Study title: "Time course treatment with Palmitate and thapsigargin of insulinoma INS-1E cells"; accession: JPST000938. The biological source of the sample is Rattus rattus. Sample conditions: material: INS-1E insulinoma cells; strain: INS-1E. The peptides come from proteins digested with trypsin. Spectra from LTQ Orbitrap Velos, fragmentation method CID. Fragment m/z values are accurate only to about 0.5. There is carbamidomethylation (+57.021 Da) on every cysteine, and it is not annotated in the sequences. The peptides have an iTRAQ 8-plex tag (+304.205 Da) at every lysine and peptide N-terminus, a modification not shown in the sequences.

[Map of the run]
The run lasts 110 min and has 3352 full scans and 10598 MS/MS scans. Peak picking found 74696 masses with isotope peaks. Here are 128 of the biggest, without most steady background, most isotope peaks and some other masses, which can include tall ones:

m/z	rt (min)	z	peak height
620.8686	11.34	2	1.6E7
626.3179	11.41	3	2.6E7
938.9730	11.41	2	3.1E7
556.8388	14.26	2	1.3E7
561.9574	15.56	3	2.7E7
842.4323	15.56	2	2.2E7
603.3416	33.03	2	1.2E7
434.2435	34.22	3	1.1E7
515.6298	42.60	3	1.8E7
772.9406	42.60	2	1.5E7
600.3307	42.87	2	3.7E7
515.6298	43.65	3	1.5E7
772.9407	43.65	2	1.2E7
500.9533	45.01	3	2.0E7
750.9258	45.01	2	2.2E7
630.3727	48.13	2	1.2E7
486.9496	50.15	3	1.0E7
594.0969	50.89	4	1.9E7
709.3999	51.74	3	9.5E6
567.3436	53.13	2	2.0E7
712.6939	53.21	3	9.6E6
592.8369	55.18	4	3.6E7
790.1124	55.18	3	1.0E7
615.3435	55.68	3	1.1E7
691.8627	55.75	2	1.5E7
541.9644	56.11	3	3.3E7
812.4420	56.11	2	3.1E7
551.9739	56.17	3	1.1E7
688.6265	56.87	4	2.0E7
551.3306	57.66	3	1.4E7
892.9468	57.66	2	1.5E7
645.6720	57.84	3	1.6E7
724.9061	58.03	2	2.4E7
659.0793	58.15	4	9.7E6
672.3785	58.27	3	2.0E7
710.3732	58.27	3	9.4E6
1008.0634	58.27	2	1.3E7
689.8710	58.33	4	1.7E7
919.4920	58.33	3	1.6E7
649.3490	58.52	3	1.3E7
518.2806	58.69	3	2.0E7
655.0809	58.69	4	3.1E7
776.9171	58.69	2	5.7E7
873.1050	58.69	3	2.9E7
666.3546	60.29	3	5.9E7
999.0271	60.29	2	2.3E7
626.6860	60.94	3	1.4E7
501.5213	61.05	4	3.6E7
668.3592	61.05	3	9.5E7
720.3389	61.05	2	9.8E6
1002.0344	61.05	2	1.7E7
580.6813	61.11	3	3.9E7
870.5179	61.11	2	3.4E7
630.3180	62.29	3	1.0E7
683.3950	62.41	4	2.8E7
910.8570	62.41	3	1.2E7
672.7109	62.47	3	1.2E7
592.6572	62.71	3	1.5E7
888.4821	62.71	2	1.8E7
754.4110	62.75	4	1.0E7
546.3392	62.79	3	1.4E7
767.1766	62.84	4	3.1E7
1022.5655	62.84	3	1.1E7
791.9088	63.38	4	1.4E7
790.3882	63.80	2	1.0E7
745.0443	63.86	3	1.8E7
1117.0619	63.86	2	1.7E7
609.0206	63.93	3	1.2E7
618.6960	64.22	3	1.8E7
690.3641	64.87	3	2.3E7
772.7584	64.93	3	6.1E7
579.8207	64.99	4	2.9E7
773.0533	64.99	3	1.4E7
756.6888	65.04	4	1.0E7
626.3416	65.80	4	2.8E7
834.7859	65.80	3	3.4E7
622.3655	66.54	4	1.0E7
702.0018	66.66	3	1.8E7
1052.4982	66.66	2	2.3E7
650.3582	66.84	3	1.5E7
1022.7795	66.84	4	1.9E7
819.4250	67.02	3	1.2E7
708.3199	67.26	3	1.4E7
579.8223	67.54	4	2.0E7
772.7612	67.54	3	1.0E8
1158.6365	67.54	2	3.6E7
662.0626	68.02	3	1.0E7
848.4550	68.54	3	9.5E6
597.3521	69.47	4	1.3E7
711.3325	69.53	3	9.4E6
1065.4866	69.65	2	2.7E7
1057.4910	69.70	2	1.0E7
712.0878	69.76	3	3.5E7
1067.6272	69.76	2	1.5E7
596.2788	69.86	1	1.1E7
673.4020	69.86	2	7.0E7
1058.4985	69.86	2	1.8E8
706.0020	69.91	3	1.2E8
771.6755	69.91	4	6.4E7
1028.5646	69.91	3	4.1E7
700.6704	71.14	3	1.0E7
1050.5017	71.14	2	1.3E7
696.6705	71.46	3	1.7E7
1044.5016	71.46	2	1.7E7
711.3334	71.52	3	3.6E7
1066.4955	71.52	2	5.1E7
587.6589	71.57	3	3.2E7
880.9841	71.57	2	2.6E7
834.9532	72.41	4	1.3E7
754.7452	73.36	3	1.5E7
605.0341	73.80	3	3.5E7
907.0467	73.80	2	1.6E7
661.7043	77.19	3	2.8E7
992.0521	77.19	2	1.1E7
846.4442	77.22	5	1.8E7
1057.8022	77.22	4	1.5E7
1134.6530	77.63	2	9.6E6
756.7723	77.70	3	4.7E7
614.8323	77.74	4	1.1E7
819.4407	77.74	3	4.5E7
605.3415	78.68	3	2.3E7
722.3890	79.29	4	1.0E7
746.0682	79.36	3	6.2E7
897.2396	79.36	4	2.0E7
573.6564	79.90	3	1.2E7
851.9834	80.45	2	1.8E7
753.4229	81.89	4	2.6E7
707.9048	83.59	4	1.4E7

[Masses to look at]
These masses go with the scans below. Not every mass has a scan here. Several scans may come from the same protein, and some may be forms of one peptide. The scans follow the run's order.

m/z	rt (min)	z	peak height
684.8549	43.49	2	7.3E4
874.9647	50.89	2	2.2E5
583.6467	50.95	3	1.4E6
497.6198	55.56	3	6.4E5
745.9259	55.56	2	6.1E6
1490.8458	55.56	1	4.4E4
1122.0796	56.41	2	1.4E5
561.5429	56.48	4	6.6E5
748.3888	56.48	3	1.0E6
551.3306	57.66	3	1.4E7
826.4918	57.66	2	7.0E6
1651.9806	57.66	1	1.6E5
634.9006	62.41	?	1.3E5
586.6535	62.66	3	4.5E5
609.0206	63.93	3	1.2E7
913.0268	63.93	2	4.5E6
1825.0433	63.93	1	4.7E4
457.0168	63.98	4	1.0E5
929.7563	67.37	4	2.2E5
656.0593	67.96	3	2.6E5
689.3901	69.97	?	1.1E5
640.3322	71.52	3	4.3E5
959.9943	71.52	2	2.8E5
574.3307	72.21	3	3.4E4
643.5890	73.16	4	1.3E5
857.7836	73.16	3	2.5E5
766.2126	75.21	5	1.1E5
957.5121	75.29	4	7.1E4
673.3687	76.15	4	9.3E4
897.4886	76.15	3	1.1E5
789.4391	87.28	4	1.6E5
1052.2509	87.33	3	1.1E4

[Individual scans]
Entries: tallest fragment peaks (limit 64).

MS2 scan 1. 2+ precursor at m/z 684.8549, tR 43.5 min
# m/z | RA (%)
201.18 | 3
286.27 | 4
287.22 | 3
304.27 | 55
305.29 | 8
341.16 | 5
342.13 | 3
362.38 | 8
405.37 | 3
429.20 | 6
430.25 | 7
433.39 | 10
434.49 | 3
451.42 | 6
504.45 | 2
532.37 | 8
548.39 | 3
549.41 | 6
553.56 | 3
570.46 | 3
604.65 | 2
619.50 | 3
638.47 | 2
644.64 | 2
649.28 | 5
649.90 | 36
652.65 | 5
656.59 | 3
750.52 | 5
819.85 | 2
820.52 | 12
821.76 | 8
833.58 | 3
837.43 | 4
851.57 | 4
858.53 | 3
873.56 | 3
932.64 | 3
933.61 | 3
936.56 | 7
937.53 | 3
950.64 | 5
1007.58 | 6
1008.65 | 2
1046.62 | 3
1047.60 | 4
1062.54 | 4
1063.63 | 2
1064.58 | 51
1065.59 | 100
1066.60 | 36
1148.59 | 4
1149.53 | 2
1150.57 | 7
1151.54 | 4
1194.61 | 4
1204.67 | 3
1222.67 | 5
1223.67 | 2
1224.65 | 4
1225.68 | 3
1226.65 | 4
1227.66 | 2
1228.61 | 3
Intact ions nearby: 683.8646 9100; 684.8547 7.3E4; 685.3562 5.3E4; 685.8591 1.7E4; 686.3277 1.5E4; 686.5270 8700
Ions assigned: 286.27 = y2-H2O, 304.27 = y2, 362.38 = b1, 405.37 = a2, 433.39 = b2, 434.49 = b2 isotope, 532.37 = b3, 619.50 = y5, 750.52 = b4, 820.52 = y6-NH3, 833.58 = b5-H2O, 837.43 = y6, 851.57 = b5, 932.64 = b6-H2O, 936.56 = y7, 937.53 = y7 isotope, 950.64 = b6, 1007.58 = y8, 1008.65 = y8 isotope, 1047.60 = b7-H2O, 1065.59 = b7, 1066.60 = b7 isotope, 1194.61 = b8
Call: GAVW[Dioxidation]TVDER (prob. 0.90)
Source protein: Forkhead box P4 (Foxp4, A0A0G2JXI7, Rattus norvegicus)

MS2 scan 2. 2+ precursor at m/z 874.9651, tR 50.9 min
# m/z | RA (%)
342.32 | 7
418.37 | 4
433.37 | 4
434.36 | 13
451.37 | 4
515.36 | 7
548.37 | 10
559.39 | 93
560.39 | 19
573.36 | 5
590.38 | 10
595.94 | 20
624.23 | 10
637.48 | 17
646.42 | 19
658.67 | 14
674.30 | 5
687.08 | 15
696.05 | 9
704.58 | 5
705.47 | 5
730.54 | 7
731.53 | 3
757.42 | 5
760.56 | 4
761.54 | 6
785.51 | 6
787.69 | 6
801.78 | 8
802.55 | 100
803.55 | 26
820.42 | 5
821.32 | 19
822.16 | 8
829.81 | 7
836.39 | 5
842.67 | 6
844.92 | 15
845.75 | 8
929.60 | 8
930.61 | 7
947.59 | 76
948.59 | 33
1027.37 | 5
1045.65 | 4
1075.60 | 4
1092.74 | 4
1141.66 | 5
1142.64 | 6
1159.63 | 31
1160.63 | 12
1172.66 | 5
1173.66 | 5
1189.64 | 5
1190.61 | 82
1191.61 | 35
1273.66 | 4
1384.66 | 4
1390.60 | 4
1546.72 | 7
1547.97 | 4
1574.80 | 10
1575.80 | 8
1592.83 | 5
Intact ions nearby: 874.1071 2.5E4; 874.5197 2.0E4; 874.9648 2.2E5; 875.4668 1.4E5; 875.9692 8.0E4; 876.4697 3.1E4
Ions assigned: 342.32 = y3-NH3, 434.36 = b1, 559.39 = y5, 560.39 = y5 isotope, 573.36 = b2-NH3, 590.38 = b2, 595.94 = b7++, 637.48 = b8-H2O++, 646.42 = b8++, 658.67 = y11++, 674.30 = y6, 696.05 = b9++, 785.51 = b4-NH3, 787.69 = y7, 802.55 = b4, 803.55 = b4 isotope, 929.60 = y8-H2O, 947.59 = y8, 948.59 = y8 isotope, 1045.65 = y9-NH3, 1075.60 = b6, 1141.66 = y10-H2O, 1142.64 = y10-NH3, 1159.63 = y10, 1160.63 = y10 isotope, 1172.66 = b7-H2O, 1190.61 = b7, 1191.61 = b7 isotope, 1273.66 = b8-H2O, 1390.60 = b9, 1574.80 = b11, 1575.80 = b11 isotope
Call: ERPDCLDTVLAR (prob. 0.99)
Source protein: Vacuolar protein sorting-associated protein 18 homolog (Vps18, F7F0E9, Rattus norvegicus)

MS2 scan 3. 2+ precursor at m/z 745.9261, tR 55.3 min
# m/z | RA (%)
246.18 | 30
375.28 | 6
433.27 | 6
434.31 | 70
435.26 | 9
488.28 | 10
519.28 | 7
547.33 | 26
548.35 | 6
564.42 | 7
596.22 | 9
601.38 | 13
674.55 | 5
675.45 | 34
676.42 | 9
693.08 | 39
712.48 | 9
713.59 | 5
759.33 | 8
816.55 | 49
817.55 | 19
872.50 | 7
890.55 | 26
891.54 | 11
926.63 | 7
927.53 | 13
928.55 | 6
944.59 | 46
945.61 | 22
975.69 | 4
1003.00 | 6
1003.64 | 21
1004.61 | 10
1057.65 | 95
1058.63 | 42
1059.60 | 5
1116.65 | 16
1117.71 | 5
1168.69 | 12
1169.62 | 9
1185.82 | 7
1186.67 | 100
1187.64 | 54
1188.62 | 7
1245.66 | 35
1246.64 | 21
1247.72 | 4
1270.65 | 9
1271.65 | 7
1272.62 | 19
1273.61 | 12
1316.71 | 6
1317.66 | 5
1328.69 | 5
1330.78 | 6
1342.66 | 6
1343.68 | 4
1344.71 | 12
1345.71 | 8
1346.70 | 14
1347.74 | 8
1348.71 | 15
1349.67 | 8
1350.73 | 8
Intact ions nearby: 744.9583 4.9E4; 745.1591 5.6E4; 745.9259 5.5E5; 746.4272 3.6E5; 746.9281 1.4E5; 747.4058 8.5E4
Ions assigned: 246.18 = y2, 375.28 = y3, 434.31 = b1, 435.26 = b1 isotope, 488.28 = y4, 519.28 = a2, 547.33 = b2, 548.35 = b2 isotope, 601.38 = y5, 675.45 = b3, 676.42 = b3 isotope, 712.48 = y6-NH3, 713.59 = y6-NH3 isotope, 816.55 = y7, 817.55 = y7 isotope, 872.50 = b5-H2O, 890.55 = b5, 891.54 = b5 isotope, 926.63 = y8-H2O, 927.53 = y8-NH3, 928.55 = y8-NH3 isotope, 944.59 = y8, 945.61 = y8 isotope, 975.69 = a6, 1003.64 = b6, 1004.61 = b6 isotope, 1057.65 = y9, 1058.63 = y9 isotope, 1116.65 = b7, 1117.71 = b7 isotope, 1245.66 = b8, 1246.64 = b8 isotope, 1316.71 = b9, 1317.66 = b9 isotope
Call: ELQSQILEAR (prob. 0.99)
Source protein: Dolichol-phosphate mannosyltransferase subunit 3 (Dpm3, D3ZIJ5, Rattus norvegicus)

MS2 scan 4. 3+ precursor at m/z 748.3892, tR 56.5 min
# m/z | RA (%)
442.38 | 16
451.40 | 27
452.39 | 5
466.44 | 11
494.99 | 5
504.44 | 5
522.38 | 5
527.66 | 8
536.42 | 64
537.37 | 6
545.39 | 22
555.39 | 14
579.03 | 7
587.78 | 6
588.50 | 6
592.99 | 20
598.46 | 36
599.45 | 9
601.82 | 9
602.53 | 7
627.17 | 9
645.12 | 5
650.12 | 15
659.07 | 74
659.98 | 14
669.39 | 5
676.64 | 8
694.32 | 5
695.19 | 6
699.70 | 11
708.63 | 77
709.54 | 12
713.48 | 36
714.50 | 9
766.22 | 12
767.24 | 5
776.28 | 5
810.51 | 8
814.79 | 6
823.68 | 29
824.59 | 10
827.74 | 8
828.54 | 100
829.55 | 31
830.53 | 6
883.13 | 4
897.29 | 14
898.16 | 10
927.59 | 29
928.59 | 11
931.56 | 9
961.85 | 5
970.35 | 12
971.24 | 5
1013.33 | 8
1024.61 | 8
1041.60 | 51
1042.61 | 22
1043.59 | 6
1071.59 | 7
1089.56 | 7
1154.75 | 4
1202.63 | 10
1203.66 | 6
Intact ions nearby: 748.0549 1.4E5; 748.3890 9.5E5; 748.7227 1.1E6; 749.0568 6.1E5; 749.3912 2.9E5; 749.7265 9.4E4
Ions assigned: 442.38 = b1, 451.40 = y1, 452.39 = y1 isotope, 466.44 = b5++, 494.99 = b6++, 536.42 = b7-H2O++, 545.39 = b7++, 555.39 = b2, 592.99 = b8-H2O++, 598.46 = y2, 599.45 = y2 isotope, 601.82 = b8++, 650.12 = b9-H2O++, 659.07 = b9++, 669.39 = b3, 708.63 = b10++, 713.48 = y3, 766.22 = b11++, 810.51 = y4-H2O, 823.68 = b12++, 828.54 = y4, 829.55 = y4 isotope, 897.29 = b13++, 927.59 = y5, 928.59 = y5 isotope, 931.56 = b5, 1024.61 = y6-NH3, 1041.60 = y6, 1042.61 = y6 isotope, 1071.59 = b7-H2O, 1089.56 = b7, 1154.75 = y7, 1202.63 = b8, 1203.66 = b8 isotope
Call: HINM[Oxidation]DGTINVDDFK (prob. 0.99)
Source protein: U5 small nuclear ribonucleoprotein 200 kDa helicase (Snrnp200, F1LNJ2, Rattus norvegicus)

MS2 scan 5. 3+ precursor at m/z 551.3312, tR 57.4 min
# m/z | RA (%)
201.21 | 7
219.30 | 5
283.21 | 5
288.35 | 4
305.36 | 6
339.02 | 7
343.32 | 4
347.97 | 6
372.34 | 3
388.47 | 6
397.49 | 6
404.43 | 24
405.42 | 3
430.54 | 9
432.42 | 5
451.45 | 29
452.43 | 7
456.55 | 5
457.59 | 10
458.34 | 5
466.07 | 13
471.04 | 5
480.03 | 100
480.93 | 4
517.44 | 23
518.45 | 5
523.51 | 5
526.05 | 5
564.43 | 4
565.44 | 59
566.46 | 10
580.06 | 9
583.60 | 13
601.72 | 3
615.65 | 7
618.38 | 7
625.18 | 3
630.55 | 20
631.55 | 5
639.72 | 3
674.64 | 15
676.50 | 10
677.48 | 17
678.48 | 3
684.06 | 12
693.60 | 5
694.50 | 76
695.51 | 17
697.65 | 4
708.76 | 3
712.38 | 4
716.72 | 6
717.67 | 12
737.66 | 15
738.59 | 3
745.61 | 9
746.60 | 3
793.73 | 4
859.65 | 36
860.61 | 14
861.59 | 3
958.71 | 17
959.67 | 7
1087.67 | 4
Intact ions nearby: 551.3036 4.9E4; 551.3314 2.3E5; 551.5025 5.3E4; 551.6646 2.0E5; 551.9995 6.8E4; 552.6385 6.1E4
Ions assigned: 347.97 = y3++, 397.49 = y4++, 404.43 = b1, 405.42 = b1 isotope, 430.54 = b5++, 451.45 = y1, 452.43 = y1 isotope, 480.03 = b6++, 517.44 = b2, 518.45 = b2 isotope, 565.44 = y2, 566.46 = y2 isotope, 625.18 = y8++, 630.55 = b3, 631.55 = b3 isotope, 676.50 = y3-H2O, 677.48 = y3-NH3, 678.48 = y3-NH3 isotope, 694.50 = y3, 695.51 = y3 isotope, 745.61 = b4, 746.60 = b4 isotope, 793.73 = y4, 859.65 = b5, 860.61 = b5 isotope, 958.71 = b6, 959.67 = b6 isotope, 1087.67 = b7
Call: VLLDNVENK (prob. 0.99)
Source protein: Ubiquitin carboxyl-terminal hydrolase 7 (Usp7, A0A8I5ZZJ8, Rattus norvegicus)

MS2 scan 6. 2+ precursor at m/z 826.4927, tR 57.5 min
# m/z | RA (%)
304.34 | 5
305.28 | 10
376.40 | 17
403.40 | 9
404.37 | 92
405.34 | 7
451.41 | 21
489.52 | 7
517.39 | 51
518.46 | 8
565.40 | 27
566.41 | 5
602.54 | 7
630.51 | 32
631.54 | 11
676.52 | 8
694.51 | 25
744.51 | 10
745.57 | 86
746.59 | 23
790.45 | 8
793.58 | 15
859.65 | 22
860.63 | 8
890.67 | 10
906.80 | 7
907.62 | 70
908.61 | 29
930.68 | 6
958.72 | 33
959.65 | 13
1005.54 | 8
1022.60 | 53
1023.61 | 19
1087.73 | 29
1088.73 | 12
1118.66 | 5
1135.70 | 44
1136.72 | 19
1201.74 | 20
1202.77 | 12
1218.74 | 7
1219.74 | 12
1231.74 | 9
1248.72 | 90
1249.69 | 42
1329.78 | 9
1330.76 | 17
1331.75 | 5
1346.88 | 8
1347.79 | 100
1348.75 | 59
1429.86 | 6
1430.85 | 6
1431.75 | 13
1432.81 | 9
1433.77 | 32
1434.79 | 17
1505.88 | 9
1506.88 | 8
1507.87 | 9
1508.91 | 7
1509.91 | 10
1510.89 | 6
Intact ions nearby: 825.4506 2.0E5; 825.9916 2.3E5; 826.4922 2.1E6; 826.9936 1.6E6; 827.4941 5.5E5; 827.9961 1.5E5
The same neutral mass as scan 5, in a different charge state and at about the same time. Shared peaks include scan 5's b4, b5, b6, b7, y1, y2, y3 and y4.
Ions assigned: 376.40 = a1, 404.37 = b1, 405.34 = b1 isotope, 451.41 = y1, 489.52 = a2, 517.39 = b2, 518.46 = b2 isotope, 565.40 = y2, 566.41 = y2 isotope, 602.54 = a3, 630.51 = b3, 631.54 = b3 isotope, 676.52 = y3-H2O, 694.51 = y3, 745.57 = b4, 746.59 = b4 isotope, 793.58 = y4, 859.65 = b5, 860.63 = b5 isotope, 890.67 = y5-NH3, 907.62 = y5, 908.61 = y5 isotope, 930.68 = a6, 958.72 = b6, 959.65 = b6 isotope, 1005.54 = y6-NH3, 1022.60 = y6, 1023.61 = y6 isotope, 1087.73 = b7, 1088.73 = b7 isotope, 1118.66 = y7-NH3, 1135.70 = y7, 1136.72 = y7 isotope, 1201.74 = b8, 1202.77 = b8 isotope, 1231.74 = y8-NH3, 1248.72 = y8, 1249.69 = y8 isotope
Call: VLLDNVENK (prob. 0.99)
Source protein: Ubiquitin carboxyl-terminal hydrolase 7 (Usp7, A0A8I5ZZJ8, Rattus norvegicus)

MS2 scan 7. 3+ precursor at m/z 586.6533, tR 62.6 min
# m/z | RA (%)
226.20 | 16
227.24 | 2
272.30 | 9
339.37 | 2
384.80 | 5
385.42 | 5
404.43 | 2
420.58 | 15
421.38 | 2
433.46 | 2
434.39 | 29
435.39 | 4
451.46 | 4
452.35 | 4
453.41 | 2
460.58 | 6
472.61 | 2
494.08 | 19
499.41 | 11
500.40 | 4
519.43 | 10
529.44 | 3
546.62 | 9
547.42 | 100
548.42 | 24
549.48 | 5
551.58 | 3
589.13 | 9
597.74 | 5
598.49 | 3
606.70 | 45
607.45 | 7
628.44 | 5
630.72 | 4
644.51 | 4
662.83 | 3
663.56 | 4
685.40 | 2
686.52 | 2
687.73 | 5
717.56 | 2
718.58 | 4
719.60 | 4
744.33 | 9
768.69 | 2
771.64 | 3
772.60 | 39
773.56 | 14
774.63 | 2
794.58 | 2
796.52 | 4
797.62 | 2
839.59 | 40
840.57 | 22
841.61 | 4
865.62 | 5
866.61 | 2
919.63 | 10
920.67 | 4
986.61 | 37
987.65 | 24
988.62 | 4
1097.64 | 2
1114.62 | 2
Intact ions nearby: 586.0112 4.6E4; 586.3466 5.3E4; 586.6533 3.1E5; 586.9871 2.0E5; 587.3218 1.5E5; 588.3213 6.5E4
Ions assigned: 272.30 = y2, 384.80 = y7++, 385.42 = y3, 420.58 = y8++, 434.39 = b1, 435.39 = b1 isotope, 494.08 = y9++, 499.41 = y4, 500.40 = y4 isotope, 519.43 = a2, 529.44 = b2-H2O, 547.42 = b2, 548.42 = b2 isotope, 606.70 = y11++, 628.44 = y5, 644.51 = b3, 685.40 = y6, 744.33 = b11++, 772.60 = b4, 773.56 = b4 isotope, 839.59 = y8, 840.57 = y8 isotope, 919.63 = b5, 920.67 = b5 isotope, 986.61 = y9, 987.65 = y9 isotope, 1097.64 = y10-NH3, 1114.62 = y10
Call: ELPQFAT[Dehydrated]GENLPR (prob. 0.85)
Source protein: Apoptosis inhibitor 5 (Api5, B1WC49, Rattus norvegicus)

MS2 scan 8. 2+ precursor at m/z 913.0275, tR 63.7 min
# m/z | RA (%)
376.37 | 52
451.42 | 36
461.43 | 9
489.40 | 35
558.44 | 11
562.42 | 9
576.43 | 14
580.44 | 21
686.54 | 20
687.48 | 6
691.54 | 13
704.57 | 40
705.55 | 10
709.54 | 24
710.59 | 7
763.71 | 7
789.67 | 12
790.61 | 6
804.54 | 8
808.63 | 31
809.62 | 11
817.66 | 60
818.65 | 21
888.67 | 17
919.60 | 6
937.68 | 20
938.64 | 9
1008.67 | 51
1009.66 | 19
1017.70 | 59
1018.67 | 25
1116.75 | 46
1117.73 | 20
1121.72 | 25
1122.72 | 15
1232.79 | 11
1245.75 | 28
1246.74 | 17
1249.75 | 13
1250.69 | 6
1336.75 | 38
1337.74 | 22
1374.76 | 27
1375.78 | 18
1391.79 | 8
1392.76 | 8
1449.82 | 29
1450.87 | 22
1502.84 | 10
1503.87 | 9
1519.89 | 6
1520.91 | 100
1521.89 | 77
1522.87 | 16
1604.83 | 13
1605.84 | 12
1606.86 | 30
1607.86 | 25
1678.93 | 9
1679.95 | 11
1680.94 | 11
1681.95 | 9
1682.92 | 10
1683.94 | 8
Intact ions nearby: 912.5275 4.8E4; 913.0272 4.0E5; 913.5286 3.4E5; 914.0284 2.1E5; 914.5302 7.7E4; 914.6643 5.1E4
Ions assigned: 376.37 = b1, 451.42 = y1, 461.43 = a2, 489.40 = b2, 558.44 = b3-H2O, 562.42 = y2-H2O, 576.43 = b3, 580.44 = y2, 686.54 = b4-H2O, 691.54 = y3-H2O, 704.57 = b4, 705.55 = b4 isotope, 709.54 = y3, 710.59 = y3 isotope, 808.63 = y4, 809.62 = y4 isotope, 817.66 = b5, 818.65 = b5 isotope, 888.67 = b6, 919.60 = y5-H2O, 937.68 = y5, 938.64 = y5 isotope, 1008.67 = y6, 1009.66 = y6 isotope, 1017.70 = b7, 1018.67 = b7 isotope, 1116.75 = b8, 1117.73 = b8 isotope, 1121.72 = y7, 1122.72 = y7 isotope, 1232.79 = y8-NH3, 1245.75 = b9, 1246.74 = b9 isotope, 1249.75 = y8, 1250.69 = y8 isotope, 1336.75 = y9, 1337.74 = y9 isotope, 1374.76 = b10, 1375.78 = b10 isotope, 1449.82 = y10, 1450.87 = y10 isotope
Call: ALSQLAEVEEK (prob. 0.99)
Source protein: Sorting nexin-1 (Snx1, Q99N27, Rattus norvegicus)

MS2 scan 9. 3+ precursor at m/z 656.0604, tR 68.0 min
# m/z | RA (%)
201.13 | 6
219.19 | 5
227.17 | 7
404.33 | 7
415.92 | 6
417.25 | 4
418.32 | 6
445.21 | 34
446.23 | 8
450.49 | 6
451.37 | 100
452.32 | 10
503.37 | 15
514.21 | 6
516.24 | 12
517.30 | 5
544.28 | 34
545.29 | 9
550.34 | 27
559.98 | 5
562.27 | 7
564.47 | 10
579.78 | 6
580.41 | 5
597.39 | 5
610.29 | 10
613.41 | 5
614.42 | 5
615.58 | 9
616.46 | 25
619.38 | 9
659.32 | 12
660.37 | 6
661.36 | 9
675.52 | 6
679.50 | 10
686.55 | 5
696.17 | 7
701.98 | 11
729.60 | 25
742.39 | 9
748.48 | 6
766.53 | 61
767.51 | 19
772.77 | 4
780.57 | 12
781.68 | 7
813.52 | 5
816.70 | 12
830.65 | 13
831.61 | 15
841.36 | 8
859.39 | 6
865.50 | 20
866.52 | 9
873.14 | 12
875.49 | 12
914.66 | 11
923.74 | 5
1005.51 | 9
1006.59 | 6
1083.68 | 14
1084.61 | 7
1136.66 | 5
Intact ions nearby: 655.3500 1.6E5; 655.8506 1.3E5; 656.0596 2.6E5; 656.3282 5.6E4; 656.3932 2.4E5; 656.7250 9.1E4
Ions assigned: 404.33 = b1, 451.37 = y1, 452.32 = y1 isotope, 503.37 = b2, 550.34 = b8++, 559.98 = y8-H2O++, 564.47 = y2, 616.46 = b3, 619.38 = y9++, 679.50 = y3, 701.98 = b11++, 729.60 = b4, 780.57 = y4, 781.68 = y4 isotope, 830.65 = b5, 1136.66 = y8
Call: VVLLTGET[Dehydrated]STDLK (prob. 0.60); or VVLLTGE[Dehydrated]TSTDLK (prob. 0.20); or VVLLTGETS[Dehydrated]TDLK (prob. 0.05)
Too few site-determining ions to place the modification firmly.
Source protein: U5 small nuclear ribonucleoprotein 200 kDa helicase (Snrnp200, F1LNJ2, Rattus norvegicus)

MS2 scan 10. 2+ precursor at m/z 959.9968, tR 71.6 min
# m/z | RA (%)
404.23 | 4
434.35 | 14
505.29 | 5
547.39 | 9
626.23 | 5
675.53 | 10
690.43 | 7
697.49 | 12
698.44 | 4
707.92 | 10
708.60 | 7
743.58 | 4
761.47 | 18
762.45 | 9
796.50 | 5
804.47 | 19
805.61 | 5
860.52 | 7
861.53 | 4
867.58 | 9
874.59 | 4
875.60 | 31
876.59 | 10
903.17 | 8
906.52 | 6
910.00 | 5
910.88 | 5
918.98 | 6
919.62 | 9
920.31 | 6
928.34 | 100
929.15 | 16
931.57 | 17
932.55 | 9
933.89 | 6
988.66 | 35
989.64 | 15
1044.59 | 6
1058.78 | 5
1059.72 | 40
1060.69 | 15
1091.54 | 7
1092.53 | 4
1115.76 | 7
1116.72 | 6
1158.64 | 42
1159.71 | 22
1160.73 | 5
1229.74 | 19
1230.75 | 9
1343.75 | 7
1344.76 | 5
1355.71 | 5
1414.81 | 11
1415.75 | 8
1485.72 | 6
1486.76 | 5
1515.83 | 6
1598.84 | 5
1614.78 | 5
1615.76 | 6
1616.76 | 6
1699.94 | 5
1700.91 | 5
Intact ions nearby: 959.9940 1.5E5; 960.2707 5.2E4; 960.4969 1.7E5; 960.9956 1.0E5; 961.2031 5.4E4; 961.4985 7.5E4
Ions assigned: 404.23 = y3, 434.35 = b1, 505.29 = y4, 547.39 = b2, 675.53 = b3, 690.43 = y6, 761.47 = y7, 762.45 = y7 isotope, 804.47 = b4, 805.61 = b4 isotope, 860.52 = y8, 861.53 = y8 isotope, 875.60 = b5, 876.59 = b5 isotope, 931.57 = y9, 932.55 = y9 isotope, 988.66 = b6, 989.64 = b6 isotope, 1044.59 = y10, 1059.72 = b7, 1060.69 = b7 isotope, 1115.76 = y11, 1116.72 = y11 isotope, 1158.64 = b8, 1159.71 = b8 isotope, 1229.74 = b9, 1230.75 = b9 isotope, 1343.75 = b10, 1344.76 = b10 isotope, 1355.71 = y13-NH3, 1414.81 = b11, 1415.75 = b11 isotope, 1485.72 = y14, 1486.76 = y14 isotope, 1515.83 = b12
Call: EIQEAIAVANATTM[Oxidation]H (prob. 0.99)
Source protein: Glutamine-rich 1 (Qrich1, A0A8I6AW46, Rattus norvegicus)

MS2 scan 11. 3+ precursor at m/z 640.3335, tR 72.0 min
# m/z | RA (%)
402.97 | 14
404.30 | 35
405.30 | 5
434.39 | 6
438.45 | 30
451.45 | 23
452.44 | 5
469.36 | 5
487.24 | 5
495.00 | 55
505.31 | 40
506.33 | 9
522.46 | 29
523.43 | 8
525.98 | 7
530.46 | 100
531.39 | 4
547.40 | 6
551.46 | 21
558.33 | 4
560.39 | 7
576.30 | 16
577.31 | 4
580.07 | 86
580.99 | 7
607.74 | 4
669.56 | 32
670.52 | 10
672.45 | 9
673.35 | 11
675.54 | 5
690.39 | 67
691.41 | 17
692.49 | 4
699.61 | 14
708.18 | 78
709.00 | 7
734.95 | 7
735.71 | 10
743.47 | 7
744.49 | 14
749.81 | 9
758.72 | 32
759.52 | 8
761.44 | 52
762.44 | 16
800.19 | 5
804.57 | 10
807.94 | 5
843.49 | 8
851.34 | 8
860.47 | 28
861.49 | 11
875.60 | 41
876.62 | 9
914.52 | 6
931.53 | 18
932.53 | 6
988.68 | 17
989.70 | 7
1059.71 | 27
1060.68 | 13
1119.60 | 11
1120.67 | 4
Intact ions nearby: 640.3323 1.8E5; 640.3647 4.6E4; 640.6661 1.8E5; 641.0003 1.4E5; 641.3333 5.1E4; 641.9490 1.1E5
Same neutral mass as scan 10, at another charge and at about the same time. The peaks in common include that scan's b6, b7, y3, y4, y6, y7, y8 and y9.
Ions assigned: 402.97 = b4++, 404.30 = y3, 405.30 = y3 isotope, 434.39 = b1, 438.45 = b5++, 487.24 = y4-H2O, 495.00 = b6++, 505.31 = y4, 506.33 = y4 isotope, 530.46 = b7++, 547.40 = b2, 576.30 = y5, 577.31 = y5 isotope, 580.07 = b8++, 672.45 = b10++ or y6-H2O, 673.35 = y6-NH3, 675.54 = b3, 690.39 = y6, 691.41 = y6 isotope, 708.18 = b11++, 758.72 = b12++, 761.44 = y7, 762.44 = y7 isotope, 800.19 = b13-H2O++, 804.57 = b4, 843.49 = y8-NH3, 860.47 = y8, 861.49 = y8 isotope, 875.60 = b5, 876.62 = b5 isotope, 914.52 = y9-NH3, 931.53 = y9, 932.53 = y9 isotope, 988.68 = b6, 989.70 = b6 isotope, 1059.71 = b7, 1060.68 = b7 isotope
Call: EIQEAIAVANATTM[Oxidation]H (prob. 0.99)
Source protein: Glutamine-rich 1 (Qrich1, A0A8I6AW46, Rattus norvegicus)

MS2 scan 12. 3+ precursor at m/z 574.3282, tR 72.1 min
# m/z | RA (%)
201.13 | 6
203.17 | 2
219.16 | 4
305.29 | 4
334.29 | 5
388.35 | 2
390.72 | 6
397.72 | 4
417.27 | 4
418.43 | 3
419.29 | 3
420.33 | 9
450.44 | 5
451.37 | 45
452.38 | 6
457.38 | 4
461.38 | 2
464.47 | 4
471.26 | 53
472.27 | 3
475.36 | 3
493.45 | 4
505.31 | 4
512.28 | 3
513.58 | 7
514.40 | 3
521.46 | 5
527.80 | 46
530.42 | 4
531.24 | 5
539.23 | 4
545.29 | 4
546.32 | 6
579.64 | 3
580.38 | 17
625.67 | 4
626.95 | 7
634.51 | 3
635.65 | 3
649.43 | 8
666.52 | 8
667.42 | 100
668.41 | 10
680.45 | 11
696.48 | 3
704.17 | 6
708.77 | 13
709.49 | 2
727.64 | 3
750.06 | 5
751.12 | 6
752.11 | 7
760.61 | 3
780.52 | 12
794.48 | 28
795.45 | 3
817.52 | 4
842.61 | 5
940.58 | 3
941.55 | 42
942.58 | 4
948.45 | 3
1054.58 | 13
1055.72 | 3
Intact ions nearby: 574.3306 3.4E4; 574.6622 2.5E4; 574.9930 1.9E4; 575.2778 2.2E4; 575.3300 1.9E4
Ions assigned: 397.72 = b4++, 420.33 = b1, 451.37 = y1, 452.38 = y1 isotope, 464.47 = y5++, 471.26 = b5++, 521.46 = y6++, 527.80 = b6++, 580.38 = y2, 649.43 = y3-H2O, 667.42 = y3, 668.41 = y3 isotope, 680.45 = b3, 780.52 = y4, 794.48 = b4, 795.45 = b4 isotope, 941.55 = b5, 942.58 = b5 isotope, 1054.58 = b6, 1055.72 = b6 isotope
Call: DFINFISEK (prob. 0.99)
Source protein: Thioredoxin-related transmembrane protein 1 (Tmx1, A0A8I6A1Z5, Rattus norvegicus)

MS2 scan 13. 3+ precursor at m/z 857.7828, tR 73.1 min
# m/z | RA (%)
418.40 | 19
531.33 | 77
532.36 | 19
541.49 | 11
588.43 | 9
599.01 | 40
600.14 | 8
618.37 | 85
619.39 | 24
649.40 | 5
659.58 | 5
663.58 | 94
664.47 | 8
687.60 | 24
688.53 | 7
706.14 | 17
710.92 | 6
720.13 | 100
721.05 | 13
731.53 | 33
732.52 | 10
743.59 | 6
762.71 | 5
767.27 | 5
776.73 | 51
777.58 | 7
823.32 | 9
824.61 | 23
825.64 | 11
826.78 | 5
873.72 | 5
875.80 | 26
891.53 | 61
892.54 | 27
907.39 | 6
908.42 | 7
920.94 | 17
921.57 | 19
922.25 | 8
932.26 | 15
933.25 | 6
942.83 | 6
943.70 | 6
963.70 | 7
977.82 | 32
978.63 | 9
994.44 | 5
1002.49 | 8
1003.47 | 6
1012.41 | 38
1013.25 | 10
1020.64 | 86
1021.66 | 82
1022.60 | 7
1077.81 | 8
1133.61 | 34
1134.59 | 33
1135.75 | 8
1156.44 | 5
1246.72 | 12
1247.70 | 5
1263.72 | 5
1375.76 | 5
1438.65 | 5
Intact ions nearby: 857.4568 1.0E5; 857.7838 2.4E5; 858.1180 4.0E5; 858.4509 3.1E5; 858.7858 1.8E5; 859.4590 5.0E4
Ions assigned: 418.40 = b1, 531.33 = y5, 532.36 = y5 isotope, 541.49 = b7++, 588.43 = b3, 599.01 = b8++, 618.37 = y6, 619.39 = y6 isotope, 659.58 = a4, 663.58 = b9++, 687.60 = b4, 720.13 = b10++, 731.53 = y7, 732.52 = y7 isotope, 776.73 = b11++, 824.61 = b5, 825.64 = b5 isotope, 891.53 = y8, 892.54 = y8 isotope, 920.94 = b13++, 977.82 = b14++, 1002.49 = y9-H2O, 1003.47 = y9-H2O isotope, 1020.64 = y9, 1077.81 = y19++, 1133.61 = y10, 1246.72 = y11, 1247.70 = y11 isotope, 1375.76 = y12
Call: IIGVHQEDELLECLSPATSR (prob. 0.99)
Source protein: Ubiquitin carboxyl-terminal hydrolase 7 (Usp7, A0A8I5ZZJ8, Rattus norvegicus)

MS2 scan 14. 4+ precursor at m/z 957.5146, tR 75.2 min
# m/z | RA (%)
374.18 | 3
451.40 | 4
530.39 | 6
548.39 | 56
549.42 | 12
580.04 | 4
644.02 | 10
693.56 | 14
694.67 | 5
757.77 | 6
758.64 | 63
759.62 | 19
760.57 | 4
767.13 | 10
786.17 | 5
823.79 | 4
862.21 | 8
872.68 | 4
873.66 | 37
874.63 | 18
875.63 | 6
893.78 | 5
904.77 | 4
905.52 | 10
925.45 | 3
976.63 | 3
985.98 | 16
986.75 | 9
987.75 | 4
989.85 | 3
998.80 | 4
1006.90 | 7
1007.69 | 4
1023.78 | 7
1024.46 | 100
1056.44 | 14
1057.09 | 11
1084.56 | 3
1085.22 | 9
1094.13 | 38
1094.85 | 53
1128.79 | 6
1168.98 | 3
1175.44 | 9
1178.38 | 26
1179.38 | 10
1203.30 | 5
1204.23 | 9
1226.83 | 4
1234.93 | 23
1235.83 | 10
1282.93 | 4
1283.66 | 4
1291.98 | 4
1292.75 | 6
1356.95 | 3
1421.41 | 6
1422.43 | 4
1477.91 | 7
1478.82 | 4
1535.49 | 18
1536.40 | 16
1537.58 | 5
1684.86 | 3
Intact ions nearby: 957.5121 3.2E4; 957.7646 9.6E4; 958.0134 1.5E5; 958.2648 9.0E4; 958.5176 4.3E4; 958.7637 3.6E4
Ions assigned: 451.40 = y1, 548.39 = y2, 549.42 = y2 isotope, 580.04 = b8++, 644.02 = b9++, 693.56 = b10++, 758.64 = y4, 759.62 = y4 isotope, 767.13 = b11++, 862.21 = b20+++, 873.66 = y5, 874.63 = y5 isotope, 893.78 = b13++, 985.98 = y23+++ or b23+++, 1006.90 = b15++, 1056.44 = b25+++, 1057.09 = y25+++, 1094.13 = b26+++, 1128.79 = b17++, 1178.38 = b18++, 1226.83 = y8-H2O, 1234.93 = b19++, 1356.95 = b21++, 1421.41 = b22++, 1535.49 = b24++
Call: CGHLTADVQVFPRPEPFVIDEEIDPIPK (prob. 0.99)
Source protein: Integrator complex subunit 14 (Ints14, Q66H58, Rattus norvegicus)

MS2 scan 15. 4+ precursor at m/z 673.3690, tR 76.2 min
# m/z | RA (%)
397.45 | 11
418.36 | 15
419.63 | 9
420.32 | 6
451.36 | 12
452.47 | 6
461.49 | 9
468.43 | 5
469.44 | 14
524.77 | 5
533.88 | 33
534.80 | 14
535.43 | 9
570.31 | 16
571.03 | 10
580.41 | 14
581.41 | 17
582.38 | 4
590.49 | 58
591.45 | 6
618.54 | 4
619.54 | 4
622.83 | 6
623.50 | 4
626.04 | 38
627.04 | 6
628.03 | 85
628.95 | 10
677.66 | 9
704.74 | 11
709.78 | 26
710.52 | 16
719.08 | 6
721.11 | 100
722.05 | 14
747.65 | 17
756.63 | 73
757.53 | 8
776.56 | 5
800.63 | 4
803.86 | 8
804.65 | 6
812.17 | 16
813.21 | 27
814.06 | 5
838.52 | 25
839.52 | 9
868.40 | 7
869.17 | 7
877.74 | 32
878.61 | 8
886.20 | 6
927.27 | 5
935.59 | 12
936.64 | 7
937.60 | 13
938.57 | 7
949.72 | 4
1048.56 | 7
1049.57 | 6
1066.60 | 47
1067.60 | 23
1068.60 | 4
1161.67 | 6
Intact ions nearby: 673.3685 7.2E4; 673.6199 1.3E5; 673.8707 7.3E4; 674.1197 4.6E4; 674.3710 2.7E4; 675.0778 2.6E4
Ions assigned: 397.45 = y4++, 418.36 = b1, 451.36 = y1, 461.49 = y5++, 469.44 = b5++, 533.88 = b6++, 570.31 = y7++, 580.41 = y2, 581.41 = b2, 582.38 = b2 isotope, 590.49 = b7++, 626.04 = b8++, 628.03 = y8++, 677.66 = y9++, 719.08 = b10++, 721.11 = y10++, 747.65 = y11-H2O++, 756.63 = y11++, 812.17 = b12++, 813.21 = y12++, 838.52 = b4, 839.52 = b4 isotope, 877.74 = y13++, 927.27 = y14++, 937.60 = b5, 938.57 = b5 isotope, 949.72 = b14++, 1048.56 = b6-H2O, 1066.60 = b6, 1067.60 = b6 isotope, 1161.67 = b7-H2O
Call: LYQEVEIASVDAFQGREK (prob. 0.99)
Source protein: Regulator of nonsense transcripts 1 (Upf1, A0A0U1RS25, Rattus norvegicus)

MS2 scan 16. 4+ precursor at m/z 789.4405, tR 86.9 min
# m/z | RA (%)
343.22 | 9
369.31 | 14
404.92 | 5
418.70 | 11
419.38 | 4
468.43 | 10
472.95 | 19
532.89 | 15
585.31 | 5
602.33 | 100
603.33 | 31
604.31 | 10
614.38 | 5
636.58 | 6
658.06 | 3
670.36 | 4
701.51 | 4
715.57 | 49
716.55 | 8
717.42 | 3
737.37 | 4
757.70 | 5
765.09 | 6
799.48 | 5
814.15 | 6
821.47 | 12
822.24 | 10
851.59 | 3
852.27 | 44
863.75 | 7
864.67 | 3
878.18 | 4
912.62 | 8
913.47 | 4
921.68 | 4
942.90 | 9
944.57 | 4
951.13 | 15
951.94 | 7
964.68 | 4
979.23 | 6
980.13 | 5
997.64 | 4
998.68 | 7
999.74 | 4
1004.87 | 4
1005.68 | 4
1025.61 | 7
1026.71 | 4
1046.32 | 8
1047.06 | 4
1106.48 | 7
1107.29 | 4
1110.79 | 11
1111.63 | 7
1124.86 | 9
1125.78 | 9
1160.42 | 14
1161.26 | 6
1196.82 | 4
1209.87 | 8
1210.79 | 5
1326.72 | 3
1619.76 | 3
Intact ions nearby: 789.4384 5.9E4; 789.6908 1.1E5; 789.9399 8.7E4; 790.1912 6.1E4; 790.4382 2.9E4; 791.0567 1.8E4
Ions assigned: 369.31 = b1++, 418.70 = b2++ or y11-H2O+++, 468.43 = b3++, 472.95 = y8++, 532.89 = b4++, 585.31 = y5-NH3, 602.33 = y5, 603.33 = y5 isotope, 636.58 = y11++, 658.06 = b6++, 715.57 = b7++, 737.37 = b1, 757.70 = y13++, 765.09 = b8++, 814.15 = y14++, 821.47 = b9++, 852.27 = b17+++, 863.75 = y15++, 942.90 = b11++, 944.57 = y8, 964.68 = y17++, 1046.32 = y18++, 1110.79 = y19++, 1160.42 = y20++, 1209.87 = y21++ or b5-H2O
Call: KVVEYSDVILEVLDARDPLGCR (prob. 0.99)
Source protein: G protein nucleolar 3 like (Gnl3l, D3ZMZ9, Rattus norvegicus)

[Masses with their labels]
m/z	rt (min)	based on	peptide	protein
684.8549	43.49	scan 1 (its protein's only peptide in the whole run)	GAVW[Dioxidation]TVDER	Foxp4 (rests on one peptide)
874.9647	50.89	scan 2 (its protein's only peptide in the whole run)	ERPDCLDTVLAR	Vps18 (rests on one peptide)
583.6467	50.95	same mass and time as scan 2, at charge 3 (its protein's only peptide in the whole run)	ERPDCLDTVLAR	Vps18 (rests on one peptide)
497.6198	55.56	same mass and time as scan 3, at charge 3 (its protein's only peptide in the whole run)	ELQSQILEAR	Dpm3 (rests on one peptide)
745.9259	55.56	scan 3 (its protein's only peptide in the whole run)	ELQSQILEAR	Dpm3 (rests on one peptide)
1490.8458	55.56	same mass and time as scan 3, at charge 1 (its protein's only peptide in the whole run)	ELQSQILEAR	Dpm3 (rests on one peptide)
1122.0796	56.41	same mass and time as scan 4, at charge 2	HINM[Oxidation]DGTINVDDFK	Snrnp200
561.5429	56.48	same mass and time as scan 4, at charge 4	HINM[Oxidation]DGTINVDDFK	Snrnp200
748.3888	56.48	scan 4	HINM[Oxidation]DGTINVDDFK	Snrnp200
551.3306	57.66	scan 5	VLLDNVENK	Usp7
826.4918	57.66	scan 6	VLLDNVENK	Usp7
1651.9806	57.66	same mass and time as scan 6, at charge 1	VLLDNVENK	Usp7
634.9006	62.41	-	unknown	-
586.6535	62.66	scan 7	ELPQFAT[Dehydrated]GENLPR	Api5
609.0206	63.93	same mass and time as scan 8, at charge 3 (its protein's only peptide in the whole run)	ALSQLAEVEEK	Snx1 (rests on one peptide)
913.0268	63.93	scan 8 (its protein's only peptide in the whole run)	ALSQLAEVEEK	Snx1 (rests on one peptide)
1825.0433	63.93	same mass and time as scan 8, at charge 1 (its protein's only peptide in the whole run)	ALSQLAEVEEK	Snx1 (rests on one peptide)
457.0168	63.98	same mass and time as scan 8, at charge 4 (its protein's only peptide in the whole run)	ALSQLAEVEEK	Snx1 (rests on one peptide)
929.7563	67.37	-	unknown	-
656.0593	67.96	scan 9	VVLLTGET[Dehydrated]STDLK (site uncertain)	Snrnp200
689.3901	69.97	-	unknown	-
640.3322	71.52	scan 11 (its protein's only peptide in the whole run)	EIQEAIAVANATTM[Oxidation]H	Qrich1 (rests on one peptide)
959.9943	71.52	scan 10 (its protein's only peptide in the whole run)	EIQEAIAVANATTM[Oxidation]H	Qrich1 (rests on one peptide)
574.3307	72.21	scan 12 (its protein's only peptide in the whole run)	DFINFISEK	Tmx1 (rests on one peptide)
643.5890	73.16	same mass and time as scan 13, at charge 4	IIGVHQEDELLECLSPATSR	Usp7
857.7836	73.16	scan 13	IIGVHQEDELLECLSPATSR	Usp7
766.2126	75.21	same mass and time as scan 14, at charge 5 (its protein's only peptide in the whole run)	CGHLTADVQVFPRPEPFVIDEEIDPIPK	Ints14 (rests on one peptide)
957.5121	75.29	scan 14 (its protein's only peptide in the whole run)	CGHLTADVQVFPRPEPFVIDEEIDPIPK	Ints14 (rests on one peptide)
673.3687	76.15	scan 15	LYQEVEIASVDAFQGREK	Upf1
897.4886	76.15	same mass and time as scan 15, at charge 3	LYQEVEIASVDAFQGREK	Upf1
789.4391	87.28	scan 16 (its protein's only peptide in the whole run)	KVVEYSDVILEVLDARDPLGCR	Gnl3l (rests on one peptide)
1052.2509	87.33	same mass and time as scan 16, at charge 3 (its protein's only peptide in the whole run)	KVVEYSDVILEVLDARDPLGCR	Gnl3l (rests on one peptide)

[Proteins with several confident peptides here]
- Scans 4 and 9: 2 peptides of U5 small nuclear ribonucleoprotein 200 kDa helicase (Snrnp200, F1LNJ2, Rattus norvegicus). These scans cover residues 524-537 and 1408-1420 of its 2139 residues.
- Scans 5, 6 and 13: 2 peptides of Ubiquitin carboxyl-terminal hydrolase 7 (Usp7, A0A8I5ZZJ8, Rattus norvegicus). These scans cover residues 341-349 and 988-1007 of its 1141 residues.